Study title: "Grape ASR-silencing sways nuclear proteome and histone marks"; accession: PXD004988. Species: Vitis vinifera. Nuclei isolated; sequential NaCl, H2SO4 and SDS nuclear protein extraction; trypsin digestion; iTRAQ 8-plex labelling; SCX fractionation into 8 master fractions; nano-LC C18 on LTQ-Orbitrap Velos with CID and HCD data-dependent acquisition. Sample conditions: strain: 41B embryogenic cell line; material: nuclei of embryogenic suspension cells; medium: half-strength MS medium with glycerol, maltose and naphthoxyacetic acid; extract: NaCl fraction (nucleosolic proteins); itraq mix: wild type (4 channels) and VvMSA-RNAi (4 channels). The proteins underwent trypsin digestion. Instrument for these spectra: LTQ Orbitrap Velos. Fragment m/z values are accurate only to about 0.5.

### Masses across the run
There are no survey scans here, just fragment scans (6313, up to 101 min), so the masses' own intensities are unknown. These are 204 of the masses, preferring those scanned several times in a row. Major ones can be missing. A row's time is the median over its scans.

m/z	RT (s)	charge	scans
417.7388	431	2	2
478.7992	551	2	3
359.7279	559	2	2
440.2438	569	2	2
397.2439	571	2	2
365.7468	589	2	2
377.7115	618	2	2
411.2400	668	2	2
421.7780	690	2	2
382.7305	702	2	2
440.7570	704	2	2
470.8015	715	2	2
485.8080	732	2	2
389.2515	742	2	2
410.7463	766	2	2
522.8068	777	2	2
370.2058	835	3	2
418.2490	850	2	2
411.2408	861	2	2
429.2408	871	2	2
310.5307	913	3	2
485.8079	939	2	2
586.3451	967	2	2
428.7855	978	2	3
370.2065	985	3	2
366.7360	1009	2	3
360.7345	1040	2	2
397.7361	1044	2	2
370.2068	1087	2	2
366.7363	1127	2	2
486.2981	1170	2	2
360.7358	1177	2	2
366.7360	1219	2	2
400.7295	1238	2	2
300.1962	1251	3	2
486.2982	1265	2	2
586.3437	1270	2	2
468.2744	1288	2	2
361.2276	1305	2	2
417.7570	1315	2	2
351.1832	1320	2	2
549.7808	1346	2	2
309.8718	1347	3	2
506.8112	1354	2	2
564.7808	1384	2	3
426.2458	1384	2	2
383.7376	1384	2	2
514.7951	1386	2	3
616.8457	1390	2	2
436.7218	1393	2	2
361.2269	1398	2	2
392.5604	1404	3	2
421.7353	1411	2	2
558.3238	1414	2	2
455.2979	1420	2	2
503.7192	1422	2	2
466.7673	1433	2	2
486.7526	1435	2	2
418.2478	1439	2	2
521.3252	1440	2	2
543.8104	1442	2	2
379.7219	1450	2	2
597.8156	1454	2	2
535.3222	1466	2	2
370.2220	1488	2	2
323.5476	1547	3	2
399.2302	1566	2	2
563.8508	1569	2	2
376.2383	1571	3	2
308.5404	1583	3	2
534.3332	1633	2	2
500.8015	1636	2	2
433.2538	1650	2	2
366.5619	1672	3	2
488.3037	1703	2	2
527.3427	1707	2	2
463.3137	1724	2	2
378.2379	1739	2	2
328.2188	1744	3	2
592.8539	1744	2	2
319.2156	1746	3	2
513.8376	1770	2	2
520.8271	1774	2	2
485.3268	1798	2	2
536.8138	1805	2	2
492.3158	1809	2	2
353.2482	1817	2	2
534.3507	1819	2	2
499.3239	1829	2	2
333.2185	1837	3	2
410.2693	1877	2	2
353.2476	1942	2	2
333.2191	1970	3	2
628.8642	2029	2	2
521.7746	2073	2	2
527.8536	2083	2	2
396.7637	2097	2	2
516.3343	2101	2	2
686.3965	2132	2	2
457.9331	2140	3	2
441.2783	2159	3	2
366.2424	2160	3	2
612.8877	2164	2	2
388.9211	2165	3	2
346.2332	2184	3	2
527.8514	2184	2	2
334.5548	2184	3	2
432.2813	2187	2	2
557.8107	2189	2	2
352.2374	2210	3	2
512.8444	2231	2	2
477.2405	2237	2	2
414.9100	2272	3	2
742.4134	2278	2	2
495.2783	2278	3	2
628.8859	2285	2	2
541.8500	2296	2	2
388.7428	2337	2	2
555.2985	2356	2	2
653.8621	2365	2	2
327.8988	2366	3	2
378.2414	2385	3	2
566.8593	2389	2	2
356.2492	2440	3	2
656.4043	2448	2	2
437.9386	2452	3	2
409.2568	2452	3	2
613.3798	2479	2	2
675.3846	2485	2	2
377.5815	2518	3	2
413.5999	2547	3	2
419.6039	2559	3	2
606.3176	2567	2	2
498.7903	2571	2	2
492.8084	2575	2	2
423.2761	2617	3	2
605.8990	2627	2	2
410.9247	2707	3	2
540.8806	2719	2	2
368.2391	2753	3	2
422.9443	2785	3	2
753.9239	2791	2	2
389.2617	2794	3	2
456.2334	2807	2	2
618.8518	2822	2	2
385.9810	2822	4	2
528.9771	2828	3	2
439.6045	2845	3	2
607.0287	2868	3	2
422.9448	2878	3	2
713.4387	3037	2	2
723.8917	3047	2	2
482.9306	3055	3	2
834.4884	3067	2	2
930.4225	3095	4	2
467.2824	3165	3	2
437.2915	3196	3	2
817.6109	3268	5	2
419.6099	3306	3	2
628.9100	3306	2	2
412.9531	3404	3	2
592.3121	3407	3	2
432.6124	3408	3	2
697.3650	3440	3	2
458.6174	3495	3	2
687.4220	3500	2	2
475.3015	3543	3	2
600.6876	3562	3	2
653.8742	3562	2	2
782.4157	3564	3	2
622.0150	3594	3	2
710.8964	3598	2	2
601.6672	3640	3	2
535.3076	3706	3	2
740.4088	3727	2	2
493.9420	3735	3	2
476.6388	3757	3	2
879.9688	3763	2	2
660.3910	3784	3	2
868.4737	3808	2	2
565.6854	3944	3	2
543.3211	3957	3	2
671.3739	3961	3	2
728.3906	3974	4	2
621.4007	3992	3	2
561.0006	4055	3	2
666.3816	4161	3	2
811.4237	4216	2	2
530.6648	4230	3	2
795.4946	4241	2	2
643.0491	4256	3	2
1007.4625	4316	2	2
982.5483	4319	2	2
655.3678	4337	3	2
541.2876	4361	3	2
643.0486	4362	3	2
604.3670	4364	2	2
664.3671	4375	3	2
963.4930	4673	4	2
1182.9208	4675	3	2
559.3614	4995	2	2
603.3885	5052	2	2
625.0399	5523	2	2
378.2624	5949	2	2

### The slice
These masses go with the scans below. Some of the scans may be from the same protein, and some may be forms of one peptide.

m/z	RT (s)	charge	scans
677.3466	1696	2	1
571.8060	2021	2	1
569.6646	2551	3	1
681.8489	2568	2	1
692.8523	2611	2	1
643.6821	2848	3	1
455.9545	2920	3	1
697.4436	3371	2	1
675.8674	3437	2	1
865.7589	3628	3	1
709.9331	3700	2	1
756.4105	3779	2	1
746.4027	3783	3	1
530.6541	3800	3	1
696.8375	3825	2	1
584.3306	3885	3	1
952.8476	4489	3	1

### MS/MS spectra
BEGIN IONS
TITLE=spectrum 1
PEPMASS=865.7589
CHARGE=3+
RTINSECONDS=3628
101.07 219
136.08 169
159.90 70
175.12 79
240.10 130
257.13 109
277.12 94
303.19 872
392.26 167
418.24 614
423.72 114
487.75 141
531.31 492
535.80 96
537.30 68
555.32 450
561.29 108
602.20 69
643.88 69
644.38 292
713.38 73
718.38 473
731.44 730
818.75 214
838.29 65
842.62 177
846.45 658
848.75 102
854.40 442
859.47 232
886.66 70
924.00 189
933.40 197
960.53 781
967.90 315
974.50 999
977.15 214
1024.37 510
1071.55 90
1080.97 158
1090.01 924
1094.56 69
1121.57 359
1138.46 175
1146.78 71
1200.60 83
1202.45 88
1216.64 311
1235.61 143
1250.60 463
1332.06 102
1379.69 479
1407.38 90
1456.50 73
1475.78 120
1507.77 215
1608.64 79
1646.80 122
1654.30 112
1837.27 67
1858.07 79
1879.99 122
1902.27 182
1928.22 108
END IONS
Possible sequences:
- (itraq8)-SYYQQFEEQQTQSLIDQR (prob. 0.99)
Source protein: U1 small nuclear ribonucleoprotein C (VIT_07s0104g01170, F6HQ26)
Assignments: 175.12 -> y1, 303.19 -> y2, 418.24 -> y3, 531.31 -> y4, 644.38 -> y5, 731.44 -> y6, 859.47 -> y7, 960.53 -> y8, 1216.64 -> y10, 392.26 -> b1, 555.32 -> b2, 718.38 -> b3, 846.45 -> b4, 423.72 -> b4(2+), 974.50 -> b5, 487.75 -> b5(2+), 1121.57 -> b6, 561.29 -> b6(2+), 1250.60 -> b7, 1379.69 -> b8, 1507.77 -> b9, 818.75 -> b10(2+), 933.40 -> b12(2+), 1090.01 -> b15(2+), 713.38 -> y6-18, 1071.55 -> y9-17, 535.80 -> y9-18(2+), 537.30 -> b2-18, 924.00 -> b12-18(2+), 136.08 -> imm Y

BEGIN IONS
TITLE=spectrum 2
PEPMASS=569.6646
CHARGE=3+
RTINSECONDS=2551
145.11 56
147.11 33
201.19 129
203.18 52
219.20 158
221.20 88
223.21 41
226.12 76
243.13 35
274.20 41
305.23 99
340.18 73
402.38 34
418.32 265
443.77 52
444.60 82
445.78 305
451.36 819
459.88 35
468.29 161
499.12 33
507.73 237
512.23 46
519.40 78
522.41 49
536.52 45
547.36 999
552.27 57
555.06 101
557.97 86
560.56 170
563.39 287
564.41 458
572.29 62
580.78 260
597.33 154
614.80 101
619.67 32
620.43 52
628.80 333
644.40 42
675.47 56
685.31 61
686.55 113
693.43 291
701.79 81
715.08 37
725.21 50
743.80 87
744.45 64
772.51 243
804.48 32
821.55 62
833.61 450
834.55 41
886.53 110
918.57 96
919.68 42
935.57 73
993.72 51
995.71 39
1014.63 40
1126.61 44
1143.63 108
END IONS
Possible sequences:
- (itraq8)-LEPQNQEIK(itraq8) (prob. 0.99)
Source protein: RNA-polymerase II-associated protein 3-like C-terminal domain-containing protein (VitviT2T_020839, A0ABY9D5R2)
Assignments: 451.36 -> y1, 564.41 -> y2, 693.43 -> y3, 821.55 -> y4, 935.57 -> y5, 468.29 -> y5(2+), 580.78 -> y7(2+), 418.32 -> b1, 547.36 -> b2, 644.40 -> b3, 772.51 -> b4, 886.53 -> b5, 443.77 -> b5(2+), 1014.63 -> b6, 507.73 -> b6(2+), 1143.63 -> b7, 628.80 -> b8(2+), 675.47 -> y3-18, 804.48 -> y4-17, 402.38 -> y4-18(2+), 918.57 -> y5-17, 1126.61 -> b7-17, 519.40 -> a2, 919.68 -> y5-17 M+1

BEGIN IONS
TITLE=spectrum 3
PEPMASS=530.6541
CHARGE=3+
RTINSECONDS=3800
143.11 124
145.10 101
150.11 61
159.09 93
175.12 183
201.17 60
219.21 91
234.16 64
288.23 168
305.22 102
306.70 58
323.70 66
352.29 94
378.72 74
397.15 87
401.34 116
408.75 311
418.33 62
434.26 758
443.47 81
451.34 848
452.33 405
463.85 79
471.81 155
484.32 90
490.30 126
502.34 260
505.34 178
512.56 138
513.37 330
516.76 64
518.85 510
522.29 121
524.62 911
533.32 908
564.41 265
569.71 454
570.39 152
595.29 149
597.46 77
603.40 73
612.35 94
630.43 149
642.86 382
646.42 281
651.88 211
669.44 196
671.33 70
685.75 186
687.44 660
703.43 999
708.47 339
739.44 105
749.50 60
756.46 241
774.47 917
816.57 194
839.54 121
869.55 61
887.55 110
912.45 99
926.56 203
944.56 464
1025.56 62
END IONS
Possible sequences:
- (itraq8)-EVLGLSGQTLLR (prob. 0.99)
Source protein: 2Fe-2S ferredoxin-type domain-containing protein (VIT_07s0289g00020, F6HRI0)
Assignments: 175.12 -> y1, 288.23 -> y2, 401.34 -> y3, 201.17 -> y3(2+), 502.34 -> y4, 630.43 -> y5, 687.44 -> y6, 774.47 -> y7, 887.55 -> y8, 944.56 -> y9, 434.26 -> b1, 533.32 -> b2, 646.42 -> b3, 323.70 -> b3(2+), 703.43 -> b4, 816.57 -> b5, 595.29 -> b9(2+), 651.88 -> b10(2+), 708.47 -> b11(2+), 484.32 -> y4-18, 612.35 -> y5-18, 669.44 -> y6-18, 756.46 -> y7-18, 378.72 -> y7-18(2+), 869.55 -> y8-18, 926.56 -> y9-18, 463.85 -> y9-18(2+), 443.47 -> b6-18(2+), 471.81 -> b7-18(2+), 642.86 -> b10-18(2+), 505.34 -> a2, 524.62 -> precursor-18(3+)

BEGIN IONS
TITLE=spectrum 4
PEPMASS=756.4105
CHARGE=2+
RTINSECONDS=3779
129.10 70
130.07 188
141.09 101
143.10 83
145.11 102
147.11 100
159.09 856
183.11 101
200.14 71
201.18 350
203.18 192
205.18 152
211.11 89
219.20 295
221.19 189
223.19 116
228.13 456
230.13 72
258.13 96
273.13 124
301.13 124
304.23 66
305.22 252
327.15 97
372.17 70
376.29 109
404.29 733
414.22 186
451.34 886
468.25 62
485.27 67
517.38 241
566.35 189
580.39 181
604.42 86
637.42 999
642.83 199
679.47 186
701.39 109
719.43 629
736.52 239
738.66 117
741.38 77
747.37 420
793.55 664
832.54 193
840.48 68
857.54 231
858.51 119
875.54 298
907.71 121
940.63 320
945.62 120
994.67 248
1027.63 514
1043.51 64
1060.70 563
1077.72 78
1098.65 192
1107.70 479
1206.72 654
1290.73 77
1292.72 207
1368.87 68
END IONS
Possible sequences:
- LNWASFGVGEK(itraq8) (prob. 0.99)
Source protein: RRM domain-containing protein (VitviT2T_014635, A0ABY9CKE1)
Assignments: 451.34 -> y1, 580.39 -> y2, 637.42 -> y3, 736.52 -> y4, 793.55 -> y5, 940.63 -> y6, 1027.63 -> y7, 1098.65 -> y8, 642.83 -> y9(2+), 228.13 -> b2, 414.22 -> b3, 485.27 -> b4, 719.43 -> b6, 875.54 -> b8, 211.11 -> b2-17, 468.25 -> b4-17, 701.39 -> b6-18, 857.54 -> b8-18, 1043.51 -> b10-18, 200.14 -> a2, 747.37 -> precursor-18(2+), 159.09 -> imm W

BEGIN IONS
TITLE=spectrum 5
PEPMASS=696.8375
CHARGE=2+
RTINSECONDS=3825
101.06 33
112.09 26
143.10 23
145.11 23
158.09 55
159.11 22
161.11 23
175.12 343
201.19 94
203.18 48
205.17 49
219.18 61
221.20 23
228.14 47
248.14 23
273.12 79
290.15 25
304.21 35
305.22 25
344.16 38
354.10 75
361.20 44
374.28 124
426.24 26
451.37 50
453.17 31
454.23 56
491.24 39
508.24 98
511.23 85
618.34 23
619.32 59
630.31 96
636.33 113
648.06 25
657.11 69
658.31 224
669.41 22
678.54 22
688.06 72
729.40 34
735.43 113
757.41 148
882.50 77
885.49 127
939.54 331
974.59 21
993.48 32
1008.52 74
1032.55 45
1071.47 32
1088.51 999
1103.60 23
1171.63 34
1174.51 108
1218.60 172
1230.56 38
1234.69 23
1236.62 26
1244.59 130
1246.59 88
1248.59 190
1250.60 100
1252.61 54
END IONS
Possible sequences:
- (itraq8)-C(mmts)GFVQFADR (prob. 0.99)
Source protein: RRM domain-containing protein (VitviT2T_014635, A0ABY9CKE1)
Assignments: 175.12 -> y1, 290.15 -> y2, 361.20 -> y3, 508.24 -> y4, 636.33 -> y5, 735.43 -> y6, 882.50 -> y7, 939.54 -> y8, 454.23 -> b1, 511.23 -> b2, 658.31 -> b3, 757.41 -> b4, 885.49 -> b5, 1032.55 -> b6, 1103.60 -> b7, 1218.60 -> b8, 158.09 -> y1-17, 273.12 -> y2-17, 344.16 -> y3-17, 491.24 -> y4-17, 618.34 -> y5-18, 619.32 -> y5-17, 426.24 -> a1, 630.31 -> a3, 729.40 -> a4, 688.06 -> precursor-18(2+)

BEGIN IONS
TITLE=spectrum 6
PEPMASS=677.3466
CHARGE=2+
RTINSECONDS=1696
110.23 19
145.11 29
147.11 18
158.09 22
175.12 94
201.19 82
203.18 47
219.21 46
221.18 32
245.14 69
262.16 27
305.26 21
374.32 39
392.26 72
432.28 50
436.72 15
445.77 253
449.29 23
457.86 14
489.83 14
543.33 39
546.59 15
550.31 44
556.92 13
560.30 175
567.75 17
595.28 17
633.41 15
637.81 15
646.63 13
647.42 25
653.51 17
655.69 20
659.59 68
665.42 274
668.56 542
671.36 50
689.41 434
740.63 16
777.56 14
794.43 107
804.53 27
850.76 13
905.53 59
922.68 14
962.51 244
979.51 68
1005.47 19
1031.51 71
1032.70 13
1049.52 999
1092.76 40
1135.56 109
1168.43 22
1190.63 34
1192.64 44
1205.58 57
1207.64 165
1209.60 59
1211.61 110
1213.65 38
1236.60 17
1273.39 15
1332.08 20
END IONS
Possible sequences:
- (itraq8)-SGTDEQGISR (prob. 0.99)
Source protein: THO complex subunit 2 (VitviT2T_000508, A0ABY9BCT8)
Assignments: 175.12 -> y1, 262.16 -> y2, 432.28 -> y4, 560.30 -> y5, 689.41 -> y6, 804.53 -> y7, 962.51 -> y9, 392.26 -> b1, 449.29 -> b2, 550.31 -> b3, 665.42 -> b4, 794.43 -> b5, 979.51 -> b7, 1092.76 -> b8, 158.09 -> y1-17, 245.14 -> y2-17, 543.33 -> y5-17, 671.36 -> y6-18, 647.42 -> b4-18, 668.56 -> precursor-18(2+)

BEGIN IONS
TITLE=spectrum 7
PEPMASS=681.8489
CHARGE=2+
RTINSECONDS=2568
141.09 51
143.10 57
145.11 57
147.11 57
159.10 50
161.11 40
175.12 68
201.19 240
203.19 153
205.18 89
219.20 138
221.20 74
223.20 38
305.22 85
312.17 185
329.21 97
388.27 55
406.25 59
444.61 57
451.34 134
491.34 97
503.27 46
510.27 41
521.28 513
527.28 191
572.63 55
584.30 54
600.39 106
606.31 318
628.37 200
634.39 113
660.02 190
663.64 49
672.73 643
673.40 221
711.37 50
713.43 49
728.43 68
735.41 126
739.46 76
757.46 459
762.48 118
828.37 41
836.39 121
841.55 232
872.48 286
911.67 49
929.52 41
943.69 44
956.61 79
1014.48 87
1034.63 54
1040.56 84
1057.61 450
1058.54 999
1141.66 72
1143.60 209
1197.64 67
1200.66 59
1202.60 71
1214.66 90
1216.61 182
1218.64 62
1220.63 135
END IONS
Possible sequences:
- (itraq8)-WDETPTPGR (prob. 0.98)
Source protein: TOG domain-containing protein (VitviT2T_011955, A0ABY9CCL9)
Assignments: 175.12 -> y1, 329.21 -> y3, 527.28 -> y5, 628.37 -> y6, 757.46 -> y7, 872.48 -> y8, 491.34 -> b1, 606.31 -> b2, 735.41 -> b3, 836.39 -> b4, 1034.63 -> b6, 312.17 -> y3-17, 510.27 -> y5-17, 739.46 -> y7-18, 672.73 -> precursor-18(2+), 159.10 -> imm W

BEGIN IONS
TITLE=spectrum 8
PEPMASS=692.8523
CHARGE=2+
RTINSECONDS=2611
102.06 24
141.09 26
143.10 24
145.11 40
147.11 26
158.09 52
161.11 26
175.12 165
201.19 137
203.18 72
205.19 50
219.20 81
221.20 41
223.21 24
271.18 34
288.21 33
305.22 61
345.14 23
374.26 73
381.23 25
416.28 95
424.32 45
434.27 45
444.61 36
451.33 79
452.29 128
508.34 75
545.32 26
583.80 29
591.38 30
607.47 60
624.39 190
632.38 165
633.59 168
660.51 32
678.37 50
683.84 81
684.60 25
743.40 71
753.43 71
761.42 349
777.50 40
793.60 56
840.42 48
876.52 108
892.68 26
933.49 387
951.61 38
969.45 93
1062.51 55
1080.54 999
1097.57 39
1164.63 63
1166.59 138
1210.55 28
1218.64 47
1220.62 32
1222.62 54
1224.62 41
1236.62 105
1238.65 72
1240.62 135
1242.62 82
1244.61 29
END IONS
Possible sequences:
- (itraq8)-FGDESEQLR (prob. 0.99)
Source protein: RRM domain-containing protein (VitviT2T_014635, A0ABY9CKE1)
Assignments: 175.12 -> y1, 288.21 -> y2, 416.28 -> y3, 545.32 -> y4, 632.38 -> y5, 761.42 -> y6, 381.23 -> y6(2+), 876.52 -> y7, 933.49 -> y8, 452.29 -> b1, 624.39 -> b3, 753.43 -> b4, 840.42 -> b5, 969.45 -> b6, 1097.57 -> b7, 1210.55 -> b8, 158.09 -> y1-17, 271.18 -> y2-17, 743.40 -> y6-18, 951.61 -> b6-18, 1080.54 -> b7-17, 424.32 -> a1, 683.84 -> precursor-18(2+)

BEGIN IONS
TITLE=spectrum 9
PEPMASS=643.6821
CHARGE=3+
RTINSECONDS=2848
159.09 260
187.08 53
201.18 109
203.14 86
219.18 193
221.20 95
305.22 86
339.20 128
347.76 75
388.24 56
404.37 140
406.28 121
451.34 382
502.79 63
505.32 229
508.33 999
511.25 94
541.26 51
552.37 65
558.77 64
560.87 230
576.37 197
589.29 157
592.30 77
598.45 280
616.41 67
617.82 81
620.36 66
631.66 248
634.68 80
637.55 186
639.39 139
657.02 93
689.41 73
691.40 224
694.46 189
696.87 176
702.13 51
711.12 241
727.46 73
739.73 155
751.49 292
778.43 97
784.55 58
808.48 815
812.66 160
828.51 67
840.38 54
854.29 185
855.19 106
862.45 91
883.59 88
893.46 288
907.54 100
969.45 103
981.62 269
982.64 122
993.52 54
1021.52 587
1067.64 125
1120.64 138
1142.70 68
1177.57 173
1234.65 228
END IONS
Possible sequences:
- (itraq8)-TVADSDQVGGWGK(itraq8) with an M+1 precursor (prob. 0.99)
Source protein: Protein RNA-directed DNA methylation 3 (RDM3_2, A0A438BMS5)
Assignments: 451.34 -> y1, 508.33 -> y2, 694.46 -> y3, 347.76 -> y3(2+), 751.49 -> y4, 808.48 -> y5, 907.54 -> y6, 406.28 -> b1, 505.32 -> b2, 576.37 -> b3, 691.40 -> b4, 778.43 -> b5, 893.46 -> b6, 1021.52 -> b7, 511.25 -> b7(2+), 1120.64 -> b8, 560.87 -> b8(2+), 1177.57 -> b9, 589.29 -> b9(2+), 1234.65 -> b10, 617.82 -> b10(2+), 711.12 -> b11(2+), 637.55 -> precursor-18(3+), 159.09 -> imm W

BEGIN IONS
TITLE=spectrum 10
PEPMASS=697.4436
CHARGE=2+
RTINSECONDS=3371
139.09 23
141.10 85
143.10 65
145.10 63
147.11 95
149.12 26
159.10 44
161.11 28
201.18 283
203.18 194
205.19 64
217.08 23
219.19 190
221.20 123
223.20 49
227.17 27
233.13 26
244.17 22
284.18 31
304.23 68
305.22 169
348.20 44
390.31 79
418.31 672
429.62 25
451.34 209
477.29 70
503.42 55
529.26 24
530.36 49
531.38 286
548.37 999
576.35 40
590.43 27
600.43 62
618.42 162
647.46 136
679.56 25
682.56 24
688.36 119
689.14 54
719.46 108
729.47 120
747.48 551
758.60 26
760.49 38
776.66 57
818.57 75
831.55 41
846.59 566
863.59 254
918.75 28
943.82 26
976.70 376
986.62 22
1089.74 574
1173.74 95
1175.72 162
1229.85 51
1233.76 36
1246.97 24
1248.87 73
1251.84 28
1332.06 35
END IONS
Possible sequences:
- (itraq8)-LLSEVPK(itraq8) (prob. 0.98)
Source protein: a variant or close relative of 40S ribosomal protein S25 (VitviT2T_003328, A0ABY9BM25)
Assignments: 451.34 -> y1, 548.37 -> y2, 647.46 -> y3, 863.59 -> y5, 976.70 -> y6, 418.31 -> b1, 531.38 -> b2, 618.42 -> b3, 747.48 -> b4, 846.59 -> b5, 530.36 -> y2-18, 758.60 -> y4-18, 600.43 -> b3-18, 729.47 -> b4-18, 390.31 -> a1, 503.42 -> a2, 590.43 -> a3, 719.46 -> a4, 818.57 -> a5, 688.36 -> precursor-18(2+)

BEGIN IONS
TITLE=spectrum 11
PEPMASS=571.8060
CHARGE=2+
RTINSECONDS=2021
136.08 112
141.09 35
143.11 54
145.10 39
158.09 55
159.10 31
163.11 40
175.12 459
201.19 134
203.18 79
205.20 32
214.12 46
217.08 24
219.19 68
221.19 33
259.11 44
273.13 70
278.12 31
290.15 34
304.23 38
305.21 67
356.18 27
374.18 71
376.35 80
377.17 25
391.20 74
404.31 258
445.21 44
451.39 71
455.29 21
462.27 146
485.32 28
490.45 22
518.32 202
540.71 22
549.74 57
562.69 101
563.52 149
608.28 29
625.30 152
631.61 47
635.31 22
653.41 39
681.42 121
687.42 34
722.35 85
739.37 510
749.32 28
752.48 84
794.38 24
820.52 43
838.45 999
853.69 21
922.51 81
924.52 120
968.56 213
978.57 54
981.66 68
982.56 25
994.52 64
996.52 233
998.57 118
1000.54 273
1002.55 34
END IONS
Possible sequences:
- (itraq8)-VNYATDR (prob. 0.99)
Source protein: RRM domain-containing protein (VitviT2T_026268, A0ABY9DNA1)
Assignments: 175.12 -> y1, 290.15 -> y2, 391.20 -> y3, 462.27 -> y4, 625.30 -> y5, 739.37 -> y6, 404.31 -> b1, 518.32 -> b2, 681.42 -> b3, 752.48 -> b4, 968.56 -> b6, 158.09 -> y1-17, 273.13 -> y2-17, 374.18 -> y3-17, 445.21 -> y4-17, 608.28 -> y5-17, 722.35 -> y6-17, 376.35 -> a1, 490.45 -> a2, 653.41 -> a3, 562.69 -> precursor-18(2+), 136.08 -> imm Y

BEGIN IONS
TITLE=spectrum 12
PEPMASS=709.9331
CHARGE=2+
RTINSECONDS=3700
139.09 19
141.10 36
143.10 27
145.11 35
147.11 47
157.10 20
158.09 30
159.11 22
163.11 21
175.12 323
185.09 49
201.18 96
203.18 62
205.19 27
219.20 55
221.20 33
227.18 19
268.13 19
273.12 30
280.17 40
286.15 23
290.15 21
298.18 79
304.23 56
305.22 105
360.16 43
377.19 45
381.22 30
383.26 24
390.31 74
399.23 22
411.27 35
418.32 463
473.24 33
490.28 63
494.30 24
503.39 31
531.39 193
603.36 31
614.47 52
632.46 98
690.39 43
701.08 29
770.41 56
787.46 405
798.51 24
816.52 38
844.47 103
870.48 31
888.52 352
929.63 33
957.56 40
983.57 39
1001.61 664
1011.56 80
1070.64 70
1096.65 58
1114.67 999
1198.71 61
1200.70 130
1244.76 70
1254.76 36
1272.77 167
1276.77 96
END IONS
Possible sequences:
- (itraq8)-LITPSILSDR (prob. 0.90)
Source protein: 40S ribosomal protein S25 (VitviT2T_003328, A0ABY9BM25)
Assignments: 175.12 -> y1, 290.15 -> y2, 377.19 -> y3, 490.28 -> y4, 603.36 -> y5, 690.39 -> y6, 787.46 -> y7, 888.52 -> y8, 1001.61 -> y9, 418.32 -> b1, 531.39 -> b2, 632.46 -> b3, 816.52 -> b5, 929.63 -> b6, 1244.76 -> b9, 157.10 -> y1-18, 158.09 -> y1-17, 273.12 -> y2-17, 360.16 -> y3-17, 473.24 -> y4-17, 770.41 -> y7-17, 870.48 -> y8-18, 983.57 -> y9-18, 614.47 -> b3-18, 798.51 -> b5-18, 390.31 -> a1, 503.39 -> a2, 701.08 -> precursor-18(2+)

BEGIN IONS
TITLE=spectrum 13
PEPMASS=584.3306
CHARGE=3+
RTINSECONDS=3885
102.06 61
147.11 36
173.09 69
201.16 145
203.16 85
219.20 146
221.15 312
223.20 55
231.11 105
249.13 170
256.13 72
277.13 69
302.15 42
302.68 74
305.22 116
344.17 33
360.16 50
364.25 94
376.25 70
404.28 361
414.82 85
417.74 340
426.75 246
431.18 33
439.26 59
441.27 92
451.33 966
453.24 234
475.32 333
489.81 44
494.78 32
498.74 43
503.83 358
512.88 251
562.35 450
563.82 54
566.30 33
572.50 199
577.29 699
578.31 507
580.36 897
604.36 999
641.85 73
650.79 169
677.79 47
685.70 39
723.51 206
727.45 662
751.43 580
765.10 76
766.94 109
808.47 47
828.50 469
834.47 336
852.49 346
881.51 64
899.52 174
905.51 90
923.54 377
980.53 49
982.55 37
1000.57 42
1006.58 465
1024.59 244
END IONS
Possible sequences:
- (itraq8)-VAEFTATFEK(itraq8) (prob. 0.99)
Source protein: GLTSCR protein conserved domain-containing protein (VitviT2T_024017, A0ABY9DGB1)
Assignments: 451.33 -> y1, 580.36 -> y2, 727.45 -> y3, 364.25 -> y3(2+), 828.50 -> y4, 414.82 -> y4(2+), 899.52 -> y5, 1000.57 -> y6, 404.28 -> b1, 475.32 -> b2, 604.36 -> b3, 751.43 -> b4, 852.49 -> b5, 426.75 -> b5(2+), 923.54 -> b6, 1024.59 -> b7, 512.88 -> b7(2+), 650.79 -> b9(2+), 881.51 -> y5-18, 441.27 -> y5-18(2+), 982.55 -> y6-18, 834.47 -> b5-18, 417.74 -> b5-18(2+), 905.51 -> b6-18, 453.24 -> b6-18(2+), 1006.58 -> b7-18, 503.83 -> b7-18(2+), 577.29 -> b8-18(2+), 641.85 -> b9-18(2+), 723.51 -> a4

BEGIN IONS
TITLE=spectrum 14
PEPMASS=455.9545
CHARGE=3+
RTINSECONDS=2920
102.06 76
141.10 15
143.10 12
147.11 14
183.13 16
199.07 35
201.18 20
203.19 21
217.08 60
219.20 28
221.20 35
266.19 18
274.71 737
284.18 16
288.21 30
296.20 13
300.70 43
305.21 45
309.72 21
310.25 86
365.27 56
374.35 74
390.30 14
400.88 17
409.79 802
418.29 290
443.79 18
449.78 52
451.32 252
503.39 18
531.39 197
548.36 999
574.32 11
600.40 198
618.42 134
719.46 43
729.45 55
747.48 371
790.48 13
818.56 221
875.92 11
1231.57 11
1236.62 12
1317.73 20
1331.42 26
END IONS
Possible sequences:
- (itraq8)-LLSEAPK(itraq8) (prob. 0.98)
Source protein: 40S ribosomal protein S25 (VitviT2T_003328, A0ABY9BM25)
Assignments: 451.32 -> y1, 548.36 -> y2, 274.71 -> y2(2+), 310.25 -> y3(2+), 531.39 -> b2, 618.42 -> b3, 747.48 -> b4, 374.35 -> b4(2+), 818.56 -> b5, 409.79 -> b5(2+), 600.40 -> b3-18, 729.45 -> b4-18, 365.27 -> b4-18(2+), 719.46 -> a4, 418.29 -> b1 or y5(2+)

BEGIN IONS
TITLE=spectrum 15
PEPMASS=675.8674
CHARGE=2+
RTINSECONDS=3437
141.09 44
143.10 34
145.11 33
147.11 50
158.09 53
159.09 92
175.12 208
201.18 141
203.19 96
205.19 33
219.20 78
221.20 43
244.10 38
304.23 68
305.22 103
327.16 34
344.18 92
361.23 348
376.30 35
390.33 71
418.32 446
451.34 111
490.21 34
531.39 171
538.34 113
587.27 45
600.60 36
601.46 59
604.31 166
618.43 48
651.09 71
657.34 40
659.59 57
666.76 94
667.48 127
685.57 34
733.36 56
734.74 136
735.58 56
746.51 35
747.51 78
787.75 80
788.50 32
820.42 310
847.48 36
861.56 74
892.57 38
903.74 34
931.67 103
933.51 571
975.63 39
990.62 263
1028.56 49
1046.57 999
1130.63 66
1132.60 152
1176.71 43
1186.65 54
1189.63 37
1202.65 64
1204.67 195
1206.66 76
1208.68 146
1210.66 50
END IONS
Possible sequences:
- (itraq8)-LLSENEWR (prob. 0.99)
Source protein: Cyclin-dependent kinases regulatory subunit (VitviT2T_008976, A0ABY9C4Z3)
Assignments: 175.12 -> y1, 361.23 -> y2, 490.21 -> y3, 604.31 -> y4, 733.36 -> y5, 820.42 -> y6, 933.51 -> y7, 418.32 -> b1, 531.39 -> b2, 618.43 -> b3, 747.51 -> b4, 861.56 -> b5, 990.62 -> b6, 1176.71 -> b7, 158.09 -> y1-17, 344.18 -> y2-17, 587.27 -> y4-17, 390.33 -> a1, 666.76 -> precursor-18(2+), 159.09 -> imm W

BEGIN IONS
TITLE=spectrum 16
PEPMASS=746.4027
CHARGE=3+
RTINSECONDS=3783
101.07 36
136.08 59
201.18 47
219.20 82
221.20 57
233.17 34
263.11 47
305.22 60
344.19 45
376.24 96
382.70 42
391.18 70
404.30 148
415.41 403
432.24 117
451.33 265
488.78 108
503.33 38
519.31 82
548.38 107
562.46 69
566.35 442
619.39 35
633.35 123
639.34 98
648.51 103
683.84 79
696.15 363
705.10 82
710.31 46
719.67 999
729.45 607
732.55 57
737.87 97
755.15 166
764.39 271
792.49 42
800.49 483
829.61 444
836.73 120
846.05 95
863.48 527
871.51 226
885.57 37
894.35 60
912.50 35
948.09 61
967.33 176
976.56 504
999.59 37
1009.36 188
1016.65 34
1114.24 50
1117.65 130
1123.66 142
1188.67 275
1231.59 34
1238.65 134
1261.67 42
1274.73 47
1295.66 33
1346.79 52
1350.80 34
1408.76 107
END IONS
Possible sequences:
- (itraq8)-VN(deam)NMVLFDQAAYDK(itraq8) (prob. 0.85)
- (itraq8)-VNN(deam)MVLFDQAAYDK(itraq8) (prob. 0.05)
Source protein: 40S ribosomal protein S25 (VitviT2T_003328, A0ABY9BM25)
Assignments under the best match: 451.33 -> y1, 566.35 -> y2, 729.45 -> y3, 800.49 -> y4, 871.51 -> y5, 999.59 -> y6, 1261.67 -> y8, 737.87 -> y10(2+), 404.30 -> b1, 519.31 -> b2, 633.35 -> b3, 764.39 -> b4, 382.70 -> b4(2+), 863.48 -> b5, 432.24 -> b5(2+), 976.56 -> b6, 488.78 -> b6(2+), 1123.66 -> b7, 562.46 -> b7(2+), 1238.65 -> b8, 683.84 -> b9(2+), 719.67 -> b10(2+), 755.15 -> b11(2+), 836.73 -> b12(2+), 548.38 -> y2-18, 710.31 -> b10-18(2+), 376.24 -> a1, 136.08 -> imm Y

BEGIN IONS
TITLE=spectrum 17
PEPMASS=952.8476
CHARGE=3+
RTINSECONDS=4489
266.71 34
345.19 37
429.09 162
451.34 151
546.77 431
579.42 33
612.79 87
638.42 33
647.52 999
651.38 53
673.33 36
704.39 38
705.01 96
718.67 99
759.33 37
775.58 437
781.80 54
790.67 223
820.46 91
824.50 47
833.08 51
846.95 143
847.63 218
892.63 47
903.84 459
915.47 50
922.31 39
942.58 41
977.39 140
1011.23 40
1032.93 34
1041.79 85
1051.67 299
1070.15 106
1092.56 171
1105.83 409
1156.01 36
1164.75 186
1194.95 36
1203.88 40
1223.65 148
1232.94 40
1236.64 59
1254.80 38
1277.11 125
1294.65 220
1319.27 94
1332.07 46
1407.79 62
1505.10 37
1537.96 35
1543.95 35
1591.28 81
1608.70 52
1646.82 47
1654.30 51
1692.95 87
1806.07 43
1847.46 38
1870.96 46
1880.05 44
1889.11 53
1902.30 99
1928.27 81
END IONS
Possible sequences:
- (itraq8)-SVEEASNAMALDGIIFEGAPVK(itraq8) (prob. 0.99)
Source protein: Splicing factor U2af large subunit (VitviT2T_005489, A0ABY9BTF0)
Assignments: 451.34 -> y1, 647.52 -> y3, 718.67 -> y4, 775.58 -> y5, 1051.67 -> y7, 1164.75 -> y8, 820.46 -> b5, 1092.56 -> b8, 546.77 -> b8(2+), 1223.65 -> b9, 1294.65 -> b10, 1407.79 -> b11, 704.39 -> b11(2+), 790.67 -> b13(2+), 1692.95 -> b14, 846.95 -> b14(2+), 1806.07 -> b15, 903.84 -> b15(2+), 977.39 -> b16(2+), 1041.79 -> b17(2+), 1070.15 -> b18(2+), 1105.83 -> b19(2+), 1203.88 -> b21(2+)

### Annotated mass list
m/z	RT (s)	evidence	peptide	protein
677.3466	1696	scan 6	(itraq8)-SGTDEQGISR	THO complex subunit 2 (A0ABY9BCT8)
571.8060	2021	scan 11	(itraq8)-VNYATDR	RRM domain-containing protein (A0ABY9DNA1)
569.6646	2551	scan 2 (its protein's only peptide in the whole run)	(itraq8)-LEPQNQEIK(itraq8)	RNA-polymerase II-associated protein 3-like C-terminal domain-containing protein (A0ABY9D5R2) (rests on one peptide)
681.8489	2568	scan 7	(itraq8)-WDETPTPGR	TOG domain-containing protein (A0ABY9CCL9)
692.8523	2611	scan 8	(itraq8)-FGDESEQLR	RRM domain-containing protein (A0ABY9CKE1)
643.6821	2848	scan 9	(itraq8)-TVADSDQVGGWGK(itraq8) with an M+1 precursor	Protein RNA-directed DNA methylation 3 (A0A438BMS5)
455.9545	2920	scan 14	(itraq8)-LLSEAPK(itraq8)	40S ribosomal protein S25 (A0ABY9BM25)
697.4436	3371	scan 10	(itraq8)-LLSEVPK(itraq8)	a variant or close relative of 40S ribosomal protein S25 (A0ABY9BM25)
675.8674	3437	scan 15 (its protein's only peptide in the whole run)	(itraq8)-LLSENEWR	Cyclin-dependent kinases regulatory subunit (A0ABY9C4Z3) (rests on one peptide)
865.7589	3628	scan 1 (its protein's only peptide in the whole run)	(itraq8)-SYYQQFEEQQTQSLIDQR	VIT_07s0104g01170 (rests on one peptide)
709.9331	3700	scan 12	(itraq8)-LITPSILSDR	40S ribosomal protein S25 (A0ABY9BM25)
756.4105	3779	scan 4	LNWASFGVGEK(itraq8)	RRM domain-containing protein (A0ABY9CKE1)
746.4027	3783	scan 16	(itraq8)-VN(deam)NMVLFDQAAYDK(itraq8)	40S ribosomal protein S25 (A0ABY9BM25)
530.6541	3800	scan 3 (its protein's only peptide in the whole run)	(itraq8)-EVLGLSGQTLLR	2Fe-2S ferredoxin-type domain-containing protein (F6HRI0) (rests on one peptide)
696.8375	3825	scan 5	(itraq8)-C(mmts)GFVQFADR	RRM domain-containing protein (A0ABY9CKE1)
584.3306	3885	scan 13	(itraq8)-VAEFTATFEK(itraq8)	GLTSCR protein conserved domain-containing protein (A0ABY9DGB1)
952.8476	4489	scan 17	(itraq8)-SVEEASNAMALDGIIFEGAPVK(itraq8)	Splicing factor U2af large subunit (A0ABY9BTF0)

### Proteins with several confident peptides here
- Scans 4, 5 and 8: 3 peptides of RRM domain-containing protein (VitviT2T_014635, A0ABY9CKE1). These scans cover residues 157-167, 224-232 and 320-328 of its 420 residues.
- Scans 10, 12, 14 and 16: 4 peptides of 40S ribosomal protein S25 (VitviT2T_003328, A0ABY9BM25) or of its close relatives.